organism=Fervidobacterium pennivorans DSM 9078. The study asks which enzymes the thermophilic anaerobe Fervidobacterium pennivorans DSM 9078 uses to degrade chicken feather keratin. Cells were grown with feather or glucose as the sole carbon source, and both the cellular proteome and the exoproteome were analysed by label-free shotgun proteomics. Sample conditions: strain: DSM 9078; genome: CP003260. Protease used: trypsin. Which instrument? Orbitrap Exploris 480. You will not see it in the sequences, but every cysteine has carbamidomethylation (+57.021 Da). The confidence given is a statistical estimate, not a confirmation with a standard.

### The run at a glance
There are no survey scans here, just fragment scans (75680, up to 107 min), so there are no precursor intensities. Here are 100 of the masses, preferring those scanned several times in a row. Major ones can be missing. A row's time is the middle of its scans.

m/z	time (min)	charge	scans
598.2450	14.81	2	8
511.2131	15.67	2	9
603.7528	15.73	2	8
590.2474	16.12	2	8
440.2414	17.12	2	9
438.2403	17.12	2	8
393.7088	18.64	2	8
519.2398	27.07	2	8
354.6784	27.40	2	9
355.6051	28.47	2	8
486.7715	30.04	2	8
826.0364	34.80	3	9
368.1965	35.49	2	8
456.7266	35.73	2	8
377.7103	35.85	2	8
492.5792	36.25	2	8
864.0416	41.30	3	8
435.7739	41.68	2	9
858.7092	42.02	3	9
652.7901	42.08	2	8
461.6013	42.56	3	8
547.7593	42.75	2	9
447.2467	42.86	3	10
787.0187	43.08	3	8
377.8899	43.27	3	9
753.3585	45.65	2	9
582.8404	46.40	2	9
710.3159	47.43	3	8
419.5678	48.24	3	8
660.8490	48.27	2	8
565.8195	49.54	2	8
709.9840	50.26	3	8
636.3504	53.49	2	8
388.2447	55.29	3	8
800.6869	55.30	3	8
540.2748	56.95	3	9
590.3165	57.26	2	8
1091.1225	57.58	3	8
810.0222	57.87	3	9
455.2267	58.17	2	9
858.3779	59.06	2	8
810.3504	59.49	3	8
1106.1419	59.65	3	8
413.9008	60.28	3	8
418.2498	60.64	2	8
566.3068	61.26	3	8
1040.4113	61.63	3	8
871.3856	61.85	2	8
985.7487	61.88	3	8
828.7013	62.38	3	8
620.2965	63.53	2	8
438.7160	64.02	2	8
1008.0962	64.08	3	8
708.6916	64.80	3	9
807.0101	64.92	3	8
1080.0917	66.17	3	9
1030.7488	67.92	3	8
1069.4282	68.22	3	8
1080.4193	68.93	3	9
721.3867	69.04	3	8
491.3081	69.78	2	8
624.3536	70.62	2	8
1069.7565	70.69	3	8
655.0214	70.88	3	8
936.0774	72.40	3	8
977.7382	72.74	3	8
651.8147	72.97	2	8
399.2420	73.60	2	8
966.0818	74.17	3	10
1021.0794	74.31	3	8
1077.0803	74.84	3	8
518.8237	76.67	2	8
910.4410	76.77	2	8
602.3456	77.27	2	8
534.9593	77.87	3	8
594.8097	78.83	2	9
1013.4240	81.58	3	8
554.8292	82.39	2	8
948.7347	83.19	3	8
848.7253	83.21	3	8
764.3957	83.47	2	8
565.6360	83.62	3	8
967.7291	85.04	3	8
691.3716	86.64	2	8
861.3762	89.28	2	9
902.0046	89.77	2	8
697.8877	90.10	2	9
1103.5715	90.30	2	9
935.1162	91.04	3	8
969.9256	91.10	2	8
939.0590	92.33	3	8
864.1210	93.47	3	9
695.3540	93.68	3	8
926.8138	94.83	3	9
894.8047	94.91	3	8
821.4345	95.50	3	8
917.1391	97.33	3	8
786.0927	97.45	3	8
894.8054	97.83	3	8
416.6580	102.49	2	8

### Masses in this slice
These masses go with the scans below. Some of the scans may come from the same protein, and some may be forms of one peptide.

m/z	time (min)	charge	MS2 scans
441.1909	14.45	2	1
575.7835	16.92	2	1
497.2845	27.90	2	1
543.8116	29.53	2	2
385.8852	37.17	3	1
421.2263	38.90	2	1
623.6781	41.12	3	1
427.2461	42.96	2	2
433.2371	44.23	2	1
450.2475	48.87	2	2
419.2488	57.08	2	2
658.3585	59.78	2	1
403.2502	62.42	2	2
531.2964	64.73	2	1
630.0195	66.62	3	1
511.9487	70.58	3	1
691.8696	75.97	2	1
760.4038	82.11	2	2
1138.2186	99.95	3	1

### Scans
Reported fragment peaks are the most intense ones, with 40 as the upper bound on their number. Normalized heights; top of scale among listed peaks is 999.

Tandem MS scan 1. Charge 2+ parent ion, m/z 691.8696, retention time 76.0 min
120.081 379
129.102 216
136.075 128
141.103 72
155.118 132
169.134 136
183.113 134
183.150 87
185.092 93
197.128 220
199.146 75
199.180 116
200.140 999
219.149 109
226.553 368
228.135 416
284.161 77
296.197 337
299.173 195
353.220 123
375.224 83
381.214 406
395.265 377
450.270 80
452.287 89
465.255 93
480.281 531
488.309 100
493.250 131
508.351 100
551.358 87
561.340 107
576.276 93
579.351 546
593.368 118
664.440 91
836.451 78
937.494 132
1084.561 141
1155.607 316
Ion assignments: y3 +LDK (375.22), y4 +I (488.31), y7 +NYA (836.45), y8 +T (937.49), y9 +F (1084.56), y10 +A (1155.61), b2 +NI (228.14), b3 +A (299.17), y1-18 (129.10), a2 (200.14), immonium F (120.08), immonium Y (136.08)
Suggested sequence: NIAFTNYAILDK (secure)

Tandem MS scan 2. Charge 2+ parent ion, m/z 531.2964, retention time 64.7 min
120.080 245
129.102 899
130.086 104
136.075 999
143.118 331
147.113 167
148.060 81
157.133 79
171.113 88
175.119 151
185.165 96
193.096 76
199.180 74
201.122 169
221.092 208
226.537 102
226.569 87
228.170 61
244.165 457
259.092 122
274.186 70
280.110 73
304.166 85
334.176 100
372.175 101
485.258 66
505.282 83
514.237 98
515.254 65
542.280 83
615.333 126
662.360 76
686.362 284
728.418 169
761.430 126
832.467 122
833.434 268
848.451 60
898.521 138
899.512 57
Ion assignments: y1 +K (147.11), y2 +P (244.17), y5 +EEI (615.33), y6 +I (728.42), y8 +GL (898.52), b2 +YG (221.09), b3 +L (334.18), y1-18 (129.10), y1-17 (130.09), a2 (193.10), internal IEE (372.18), internal LIEE (485.26), immonium Y (136.08)
Suggested sequence: YGLIEEIPK (secure)

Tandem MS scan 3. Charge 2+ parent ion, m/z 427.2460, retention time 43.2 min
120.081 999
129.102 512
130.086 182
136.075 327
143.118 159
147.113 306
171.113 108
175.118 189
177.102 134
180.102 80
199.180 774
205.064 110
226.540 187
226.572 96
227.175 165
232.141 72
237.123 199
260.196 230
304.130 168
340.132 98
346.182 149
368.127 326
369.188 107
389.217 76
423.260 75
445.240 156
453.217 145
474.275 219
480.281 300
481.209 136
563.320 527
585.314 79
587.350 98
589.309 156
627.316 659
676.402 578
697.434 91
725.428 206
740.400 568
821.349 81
Ion assignments: y1 +K (147.11), y2 +I (260.20), y3 +Y (423.26), y4 +G (480.28), y5 +M(ox) (627.32), y6 +L (740.40), b2 +IL (227.18), y1-18 (129.10), y1-17 (130.09), y5-64 (563.32), y6-64 (676.40), a2 (199.18), internal M(ox)GY (368.13), internal LM(ox)GY (481.21), immonium Y (136.08)
Suggested sequence: ILM(ox)GYIK (secure)

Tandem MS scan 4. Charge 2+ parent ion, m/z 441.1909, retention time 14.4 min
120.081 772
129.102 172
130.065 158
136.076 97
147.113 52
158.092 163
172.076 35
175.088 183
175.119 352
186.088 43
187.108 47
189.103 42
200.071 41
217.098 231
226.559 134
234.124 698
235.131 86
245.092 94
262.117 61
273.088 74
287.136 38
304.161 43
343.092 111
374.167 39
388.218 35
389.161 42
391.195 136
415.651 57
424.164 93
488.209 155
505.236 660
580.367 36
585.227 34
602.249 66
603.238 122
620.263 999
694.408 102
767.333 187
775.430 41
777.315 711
Ion assignments: y1 +R (175.12), y2 +E (304.16), y3 +S (391.20), y4 +N (505.24), y5 +D (620.26), y6 +F (767.33), b2 +NF (262.12), y1-17 (158.09), y2-17 (287.14), y3-17 (374.17), y4-17 (488.21), y5-18 (602.25), y5-17 (603.24), b2-17 (245.09), a2 (234.12), immonium F (120.08)
Suggested sequence: NFDNSER (secure)

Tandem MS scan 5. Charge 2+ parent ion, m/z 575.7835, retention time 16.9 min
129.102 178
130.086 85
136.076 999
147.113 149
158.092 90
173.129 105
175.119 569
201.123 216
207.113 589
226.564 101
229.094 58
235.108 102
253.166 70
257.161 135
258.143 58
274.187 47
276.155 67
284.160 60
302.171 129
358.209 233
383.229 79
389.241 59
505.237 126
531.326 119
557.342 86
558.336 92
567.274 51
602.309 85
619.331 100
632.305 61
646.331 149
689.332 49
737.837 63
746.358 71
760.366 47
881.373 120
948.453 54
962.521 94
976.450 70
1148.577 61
Ion assignments: y1 +R (175.12), y4 +NSE (505.24), y7 +NFD (881.37), b5 (646.33), b8 +NSE (976.45), y1-17 (158.09), b2-17 (253.17), a8 (948.45), prec-17^2 (567.27)
Suggested sequence: LRNFDNSER (secure)

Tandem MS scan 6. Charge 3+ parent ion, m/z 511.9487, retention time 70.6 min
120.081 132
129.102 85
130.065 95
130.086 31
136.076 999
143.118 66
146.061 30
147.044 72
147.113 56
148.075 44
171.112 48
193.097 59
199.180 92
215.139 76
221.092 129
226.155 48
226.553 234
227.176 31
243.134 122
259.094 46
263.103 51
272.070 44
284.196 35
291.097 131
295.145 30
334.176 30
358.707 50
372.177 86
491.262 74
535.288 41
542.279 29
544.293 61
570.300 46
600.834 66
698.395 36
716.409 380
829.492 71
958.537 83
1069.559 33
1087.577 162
Against scan 2, the neutral mass is about 472.25 Da heavier. The peaks in common include that scan's b2, b3 and y1. Shifted by that mass: scan 2's y2 to 716.41 (y6 here), y5 to 1087.58 (y9 here).
Ion assignments: y1 +K (147.11), y4 +GWT (491.26), y6 +PK (716.41), y6^2 (358.71), y7 +I (829.49), y8 +E (958.54), y9 +E (1087.58), y9^2 (544.29), y10^2 +I (600.83), b2 +YG (221.09), b3 +L (334.18), y1-18 (129.10), y1-17 (130.09), y6-18 (698.40), y9-18 (1069.56), y9-18^2 (535.29), a2 (193.10), internal GL-28 (143.12), internal GL (171.11), internal LI-28 (199.18), internal IE-28 (215.14), internal PK (226.16), internal LI (227.18), internal IE (243.13), internal EE (259.09), internal GLI (284.20), internal IEE (372.18), internal PKGWT (570.30), immonium Y (136.08)
Suggested sequence: YGLIEEIPKGWTK (secure)

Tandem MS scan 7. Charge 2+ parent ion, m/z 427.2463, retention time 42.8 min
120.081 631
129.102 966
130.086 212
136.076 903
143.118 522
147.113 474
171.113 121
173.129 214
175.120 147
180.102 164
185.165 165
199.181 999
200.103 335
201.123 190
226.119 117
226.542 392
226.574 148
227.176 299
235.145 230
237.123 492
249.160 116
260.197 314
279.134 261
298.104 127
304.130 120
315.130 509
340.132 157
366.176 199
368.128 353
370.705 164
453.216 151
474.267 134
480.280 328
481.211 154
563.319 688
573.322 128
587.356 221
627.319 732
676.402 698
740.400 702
Same precursor as scan 3 and at about the same time. Recurring here: scan 3's b2, y1, y2, y4, y5 and y6.
Ion assignments: y1 +K (147.11), y2 +I (260.20), y4 +GY (480.28), y5 +M(ox) (627.32), y6 +L (740.40), y6^2 (370.71), b2 +IL (227.18), y1-18 (129.10), y1-17 (130.09), y5-64 (563.32), y6-64 (676.40), a2 (199.18), internal M(ox)GY (368.13), internal LM(ox)GY (481.21), immonium Y (136.08)
Suggested sequence: ILM(ox)GYIK (secure)

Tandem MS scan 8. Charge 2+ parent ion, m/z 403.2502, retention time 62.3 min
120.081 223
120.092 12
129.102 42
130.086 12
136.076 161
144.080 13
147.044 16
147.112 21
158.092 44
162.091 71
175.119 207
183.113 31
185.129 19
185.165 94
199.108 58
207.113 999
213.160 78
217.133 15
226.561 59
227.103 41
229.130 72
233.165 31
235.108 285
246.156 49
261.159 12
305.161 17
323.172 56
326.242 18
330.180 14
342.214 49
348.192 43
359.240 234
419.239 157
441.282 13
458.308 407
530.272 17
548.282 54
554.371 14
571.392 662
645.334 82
Ion assignments: y1 +R (175.12), y2 +A (246.16), y3 +L (359.24), y4 +V (458.31), y5 +L (571.39), b2 +SF (235.11), b3 +L (348.19), y1-17 (158.09), y2-17 (229.13), y3-17 (342.21), y4-17 (441.28), y5-17 (554.37), b3-18 (330.18), a2 (207.11), internal LA (185.13), internal LV-28 (185.17), internal LV (213.16), internal FL-28 (233.17), internal FL (261.16), internal LVL (326.24), immonium F (120.08)
Suggested sequence: SFLVLAR (secure)

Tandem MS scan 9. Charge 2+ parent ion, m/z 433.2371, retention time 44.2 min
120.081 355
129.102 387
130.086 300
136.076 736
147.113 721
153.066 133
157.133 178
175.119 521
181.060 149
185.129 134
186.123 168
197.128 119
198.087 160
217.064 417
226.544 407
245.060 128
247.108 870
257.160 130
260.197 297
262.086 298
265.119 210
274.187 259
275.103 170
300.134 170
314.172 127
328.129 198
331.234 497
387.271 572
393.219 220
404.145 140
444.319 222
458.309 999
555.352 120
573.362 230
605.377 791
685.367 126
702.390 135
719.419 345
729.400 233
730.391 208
Ion assignments: y1 +K (147.11), y2 +I (260.20), y3 +A (331.23), y4 +I (444.32), y5 +E (573.36), y1-18 (129.10), y1-17 (130.09), y5-18 (555.35), b2-18 (275.10), b3-18 (404.15), a2 (265.12), internal EIA (314.17), immonium Y (136.08)
Suggested sequence: EYEIAIK (favoured); or EYELAIK (outside chance)
These differ only by I and L, which have the same mass.
Likely co-fragmented peptide: M(ox)NFALVR, charge 2, m/z 433.73; its peaks: y1 (175.12), b2 (262.09), y2 (274.19), y3 (387.27), y4 (458.31), y5 (605.38), y6 (719.42)

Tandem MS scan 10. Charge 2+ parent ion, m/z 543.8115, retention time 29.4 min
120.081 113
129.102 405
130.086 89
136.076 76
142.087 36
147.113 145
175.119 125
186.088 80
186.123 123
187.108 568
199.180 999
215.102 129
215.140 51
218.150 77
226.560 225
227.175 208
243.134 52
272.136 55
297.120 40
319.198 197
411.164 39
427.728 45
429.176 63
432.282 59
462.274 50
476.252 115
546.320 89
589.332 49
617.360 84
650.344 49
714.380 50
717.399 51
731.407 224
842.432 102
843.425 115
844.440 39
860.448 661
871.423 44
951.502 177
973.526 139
Ion assignments: y1 +R (175.12), y5 (617.36), y6 +N (731.41), y7 +E (860.45), y8 +L (973.53), b2 +LL (227.18), y6-17 (714.38), y7-18 (842.43), y7-17 (843.43), a2 (199.18), internal LE-28 (215.14), internal LE (243.13)
Suggested sequence: LLENLESIR (probable)

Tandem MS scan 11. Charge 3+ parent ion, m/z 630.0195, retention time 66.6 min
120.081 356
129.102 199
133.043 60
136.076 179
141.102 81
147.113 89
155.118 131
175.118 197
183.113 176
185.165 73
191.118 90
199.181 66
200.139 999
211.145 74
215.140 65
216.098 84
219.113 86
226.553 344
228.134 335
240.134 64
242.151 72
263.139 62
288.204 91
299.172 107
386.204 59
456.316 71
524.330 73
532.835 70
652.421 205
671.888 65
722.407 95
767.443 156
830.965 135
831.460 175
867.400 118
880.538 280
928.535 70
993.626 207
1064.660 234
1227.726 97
Against scan 1, the neutral mass is about 505.31 Da heavier. The peaks in common include that scan's b2 and b3. Shifted by that mass: scan 1's y3 to 880.54 (y7 here), y4 to 993.63 (y8 here).
Ion assignments: y1 +R (175.12), y2 +L (288.20), y4 +HV (524.33), y5 +K (652.42), y7 +LD (880.54), y8 +I (993.63), y9 +A (1064.66), y9^2 (532.84), y10 +Y (1227.73), y14^2 (830.97), b2 +NI (228.13), b3 +A (299.17), a2 (200.14), internal AF-28 (191.12), internal TN (216.10), internal AF (219.11), immonium F (120.08), immonium Y (136.08), y14^2+i (831.46)
Suggested sequence: NIAFTNYAILDKHVLR (secure)

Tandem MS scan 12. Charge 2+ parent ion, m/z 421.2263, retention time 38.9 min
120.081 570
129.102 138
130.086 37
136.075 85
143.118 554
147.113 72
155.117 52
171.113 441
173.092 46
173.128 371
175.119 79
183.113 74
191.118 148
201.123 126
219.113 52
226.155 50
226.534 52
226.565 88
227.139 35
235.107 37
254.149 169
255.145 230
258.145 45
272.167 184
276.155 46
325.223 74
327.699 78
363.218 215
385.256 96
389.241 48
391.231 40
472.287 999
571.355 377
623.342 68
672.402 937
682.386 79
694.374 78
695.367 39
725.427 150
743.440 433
Ion assignments: y1 +K (147.11), y2 +E (276.16), y3 +L (389.24), y5 +AY (623.34), y6 +A (694.37), b2 +FA (219.11), y1-18 (129.10), y1-17 (130.09), y2-18 (258.15), a2 (191.12), immonium F (120.08), immonium Y (136.08)
Suggested sequence: FAAYLEK (secure)
Likely co-fragmented peptide: VATVSLPR, charge 2, m/z 421.76; its peaks: b2 (171.11), y1 (175.12), y3 (385.26), y4 (472.29), y5 (571.36), y6 (672.40), y7 (743.44)

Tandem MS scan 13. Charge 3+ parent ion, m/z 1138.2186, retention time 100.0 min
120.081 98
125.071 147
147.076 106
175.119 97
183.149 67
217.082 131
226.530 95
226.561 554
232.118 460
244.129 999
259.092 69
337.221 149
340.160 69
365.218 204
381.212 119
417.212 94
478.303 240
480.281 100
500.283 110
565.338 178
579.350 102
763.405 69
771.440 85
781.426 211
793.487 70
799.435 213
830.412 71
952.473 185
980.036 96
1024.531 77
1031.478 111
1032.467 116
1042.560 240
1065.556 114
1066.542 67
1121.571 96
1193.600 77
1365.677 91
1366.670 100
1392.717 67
Ion assignments: y1 +R (175.12), y4 +PEV (500.28), y7 +SEN (830.41), y9 +SN (1031.48)
Suggested sequence: NGDTLSVLQYIYSNLSELEELSNSENPEVR (uncertain)

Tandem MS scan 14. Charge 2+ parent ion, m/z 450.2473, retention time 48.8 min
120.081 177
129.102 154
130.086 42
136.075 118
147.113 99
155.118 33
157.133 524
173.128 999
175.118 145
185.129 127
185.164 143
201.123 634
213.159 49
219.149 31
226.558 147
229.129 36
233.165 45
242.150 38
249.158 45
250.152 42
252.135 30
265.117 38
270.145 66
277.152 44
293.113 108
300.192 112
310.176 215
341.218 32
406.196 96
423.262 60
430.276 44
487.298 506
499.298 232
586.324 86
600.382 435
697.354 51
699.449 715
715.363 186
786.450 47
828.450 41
Ion assignments: y1 +K (147.11), y2 +Y (310.18), y3 +L (423.26), y4 +Y (586.32), y5 +E (715.36), y6 +L (828.45), b2 +AL (185.13), y1-18 (129.10), y1-17 (130.09), y5-18 (697.35), a2 (157.13), internal LEY (406.20), immonium Y (136.08)
Suggested sequence: ALEYLYK (secure)

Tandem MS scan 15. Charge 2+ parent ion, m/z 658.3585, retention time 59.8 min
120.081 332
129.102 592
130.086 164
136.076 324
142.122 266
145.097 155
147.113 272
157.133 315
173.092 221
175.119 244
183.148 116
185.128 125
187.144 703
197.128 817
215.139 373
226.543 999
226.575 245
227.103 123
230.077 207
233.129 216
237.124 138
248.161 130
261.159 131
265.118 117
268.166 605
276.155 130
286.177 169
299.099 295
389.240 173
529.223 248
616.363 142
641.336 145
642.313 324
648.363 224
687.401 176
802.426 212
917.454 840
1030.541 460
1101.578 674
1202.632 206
Ion assignments: y1 +K (147.11), y2 +E (276.16), y3 +I (389.24), y5 +NL (616.36), y6 +A (687.40), y7 +D (802.43), y8 +D (917.45), y9 +I (1030.54), y10 +A (1101.58), y11 +T (1202.63), b2 +IT (215.14), b3 +A (286.18), y1-18 (129.10), y1-17 (130.09), b2-18 (197.13), b3-18 (268.17), a2 (187.14), internal TA-28 (145.10), internal AI-28 (157.13), internal TA (173.09), internal AI (185.13)
Suggested sequence: ITAIDDANLIEK (secure)

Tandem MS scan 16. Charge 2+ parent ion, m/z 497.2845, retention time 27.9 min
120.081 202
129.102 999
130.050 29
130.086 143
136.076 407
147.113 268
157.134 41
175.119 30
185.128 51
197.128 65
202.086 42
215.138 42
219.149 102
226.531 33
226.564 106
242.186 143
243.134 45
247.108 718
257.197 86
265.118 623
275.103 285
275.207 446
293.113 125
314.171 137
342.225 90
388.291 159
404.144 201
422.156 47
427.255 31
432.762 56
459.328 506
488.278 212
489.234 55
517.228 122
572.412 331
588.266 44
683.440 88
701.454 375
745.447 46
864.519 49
Ion assignments: y1 +K (147.11), y2 +K (275.21), y3 +I (388.29), y4 +A (459.33), y5 +I (572.41), y6 +E (701.45), y7 +Y (864.52), y7^2 (432.76), b2 +EY (293.11), b3 +E (422.16), y1-18 (129.10), y1-17 (130.09), y2-18 (257.20), y6-18 (683.44), y6-18^2 (342.23), b2-18 (275.10), b3-18 (404.14), b4-18 (517.23), b5-18 (588.27), a2 (265.12), prec-18^2 (488.28), internal IA-28 (157.13), internal IA (185.13), internal EI-28 (215.14), internal IK (242.19), internal EI (243.13), internal EIA (314.17), internal EIAI (427.26), immonium Y (136.08)
Suggested sequence: EYEIAIKK (favoured); or EYELAIKK (outside chance)
These differ only by I and L, which have the same mass.

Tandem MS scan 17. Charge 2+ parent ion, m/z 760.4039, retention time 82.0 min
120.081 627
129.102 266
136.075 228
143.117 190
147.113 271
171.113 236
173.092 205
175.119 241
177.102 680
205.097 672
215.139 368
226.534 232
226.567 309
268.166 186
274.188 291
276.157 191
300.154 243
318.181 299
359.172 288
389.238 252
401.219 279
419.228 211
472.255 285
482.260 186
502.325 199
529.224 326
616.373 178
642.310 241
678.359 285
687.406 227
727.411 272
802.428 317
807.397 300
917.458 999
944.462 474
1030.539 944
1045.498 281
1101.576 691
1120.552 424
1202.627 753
Against scan 15, this peptide measures about 204.09 Da heavier. Recurring here: that scan's y3, y5, y6, y7, y8, y9, y10 and y11. Shifted by that mass: that scan's b2 to 419.23 (b4 here).
Ion assignments: y1 +K (147.11), y2 +E (276.16), y3 +I (389.24), y4 +L (502.33), y5 +N (616.37), y6 +A (687.41), y7 +D (802.43), y8 +D (917.46), y9 +I (1030.54), y10 +A (1101.58), y11 +T (1202.63), b2 +GF (205.10), b3 +I (318.18), b4 +T (419.23), y1-18 (129.10), b4-18 (401.22), b5-18 (472.26), a2 (177.10), internal TA (173.09), internal IT (215.14), internal AID (300.15), immonium F (120.08)
Suggested sequence: GFITAIDDANLIEK (secure)

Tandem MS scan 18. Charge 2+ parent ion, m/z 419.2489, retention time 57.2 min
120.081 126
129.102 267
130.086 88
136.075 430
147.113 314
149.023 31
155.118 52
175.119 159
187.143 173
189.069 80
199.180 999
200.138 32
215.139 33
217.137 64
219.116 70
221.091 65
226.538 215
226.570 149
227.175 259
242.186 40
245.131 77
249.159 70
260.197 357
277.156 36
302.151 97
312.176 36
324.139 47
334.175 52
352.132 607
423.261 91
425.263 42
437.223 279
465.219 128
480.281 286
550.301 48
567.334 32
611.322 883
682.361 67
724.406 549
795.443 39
Against scan 3, this peptide measures about 15.99 Da lighter. Recurring here: that scan's b2, y1, y2, y3 and y4. Shifted by that mass: that scan's y5 to 611.32, y6 to 724.41.
Ion assignments: y1 +K (147.11), y2 +I (260.20), y3 +Y (423.26), y4 +G (480.28), y5 +M (611.32), y6 +L (724.41), b2 +IL (227.18), y1-18 (129.10), y1-17 (130.09), y2-18 (242.19), a2 (199.18), internal MG (189.07), internal LM-28 (217.14), internal GY (221.09), internal LM (245.13), internal YI-28 (249.16), internal YI (277.16), internal LMG (302.15), internal GYI (334.18), internal MGY (352.13), internal LMGY (465.22), immonium Y (136.08)
Suggested sequence: ILMGYIK (secure)

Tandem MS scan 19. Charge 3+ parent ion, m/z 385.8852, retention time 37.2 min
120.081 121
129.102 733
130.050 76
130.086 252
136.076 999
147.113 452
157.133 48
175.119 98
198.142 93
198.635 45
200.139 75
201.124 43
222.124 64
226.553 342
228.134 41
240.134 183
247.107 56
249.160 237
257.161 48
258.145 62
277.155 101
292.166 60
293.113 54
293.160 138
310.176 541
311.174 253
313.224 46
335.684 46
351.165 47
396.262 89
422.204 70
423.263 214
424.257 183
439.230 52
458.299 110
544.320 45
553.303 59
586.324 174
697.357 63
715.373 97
Relative to scan 14, the neutral mass is about 256.15 Da heavier. Shared peaks include scan 14's y1, y2, y3, y4 and y5.
Ion assignments: y1 +K (147.11), y2 +Y (310.18), y3 +L (423.26), y4 +Y (586.32), y5 +E (715.37), b2 +QK (257.16), y1-18 (129.10), y1-17 (130.09), y2-18 (292.17), y5-18 (697.36), b2-17 (240.13), b2-18^2 (120.08), b3-17 (311.17), b4-17 (424.26), b5-17 (553.30), b5-17^2 (277.16), internal KA (200.14), internal EY (293.11), internal KAL (313.22), immonium Y (136.08)
Suggested sequence: QKALEYLYK (secure)

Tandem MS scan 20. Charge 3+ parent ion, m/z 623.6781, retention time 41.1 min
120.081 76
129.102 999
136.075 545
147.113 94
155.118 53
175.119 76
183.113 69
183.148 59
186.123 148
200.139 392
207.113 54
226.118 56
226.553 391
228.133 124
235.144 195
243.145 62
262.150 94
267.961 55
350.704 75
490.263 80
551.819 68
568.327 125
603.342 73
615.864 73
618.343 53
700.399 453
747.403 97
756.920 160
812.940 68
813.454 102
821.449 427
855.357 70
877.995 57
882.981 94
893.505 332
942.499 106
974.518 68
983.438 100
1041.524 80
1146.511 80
Ion assignments: y1 +R (175.12), y2 +S (262.15), y4 +VE (490.26), y5 +L (603.34), y6 +P (700.40), y6^2 (350.70), y13^2 (756.92), y14^2 +E (821.45), y15^2 +L (878.00), b2 +NL (228.13), b9 (1041.52), y14-17^2 (812.94), a2 (200.14)
Suggested sequence: NLESIREQAKPLVESR (secure)

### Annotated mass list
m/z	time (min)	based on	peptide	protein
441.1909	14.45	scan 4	NFDNSER	PpiC domain-containing protein (H9UDF3)
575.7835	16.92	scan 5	LRNFDNSER	PpiC domain-containing protein (H9UDF3)
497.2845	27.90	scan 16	EYEIAIKK (I or L uncertain)	PpiC domain-containing protein (H9UDF3)
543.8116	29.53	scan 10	LLENLESIR	a variant or close relative of ogg
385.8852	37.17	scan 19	QKALEYLYK	PpiC domain-containing protein (H9UDF3)
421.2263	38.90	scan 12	FAAYLEK	PpiC domain-containing protein (H9UDF3)
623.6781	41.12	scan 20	NLESIREQAKPLVESR	ogg
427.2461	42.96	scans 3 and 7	ILM(ox)GYIK	PpiC domain-containing protein (H9UDF3)
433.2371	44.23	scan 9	EYEIAIK (I or L uncertain)	PpiC domain-containing protein (H9UDF3)
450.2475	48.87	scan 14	ALEYLYK	PpiC domain-containing protein (H9UDF3)
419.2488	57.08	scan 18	ILMGYIK	PpiC domain-containing protein (H9UDF3)
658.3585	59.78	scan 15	ITAIDDANLIEK	PpiC domain-containing protein (H9UDF3)
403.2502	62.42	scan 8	SFLVLAR	PpiC domain-containing protein (H9UDF3)
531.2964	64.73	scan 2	YGLIEEIPK	ogg
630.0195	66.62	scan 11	NIAFTNYAILDKHVLR	ogg
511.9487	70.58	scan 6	YGLIEEIPKGWTK	ogg
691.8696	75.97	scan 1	NIAFTNYAILDK	ogg
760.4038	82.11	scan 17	GFITAIDDANLIEK	PpiC domain-containing protein (H9UDF3)
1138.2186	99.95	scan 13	NGDTLSVLQYIYSNLSELEELSNSENPEVR (uncertain)	PpiC domain-containing protein (H9UDF3), if the peptide is right

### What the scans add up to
- Scans 1, 2, 6, 10, 11 and 20: 6 peptides of 8-oxoguanine DNA glycosylase/AP lyase (ogg, H9UC76) or of its close relatives.
- Scans 3, 4, 5, 7, 8, 9, 12, 14, 15, 16, 17, 18 and 19: 11 peptides of PpiC domain-containing protein (Ferpe_1477, H9UDF3). These scans cover residues 31-37, 305-318, 322-329, 337-352, 364-370 and 401-409 of its 441 residues. Scan 13 may belong here too.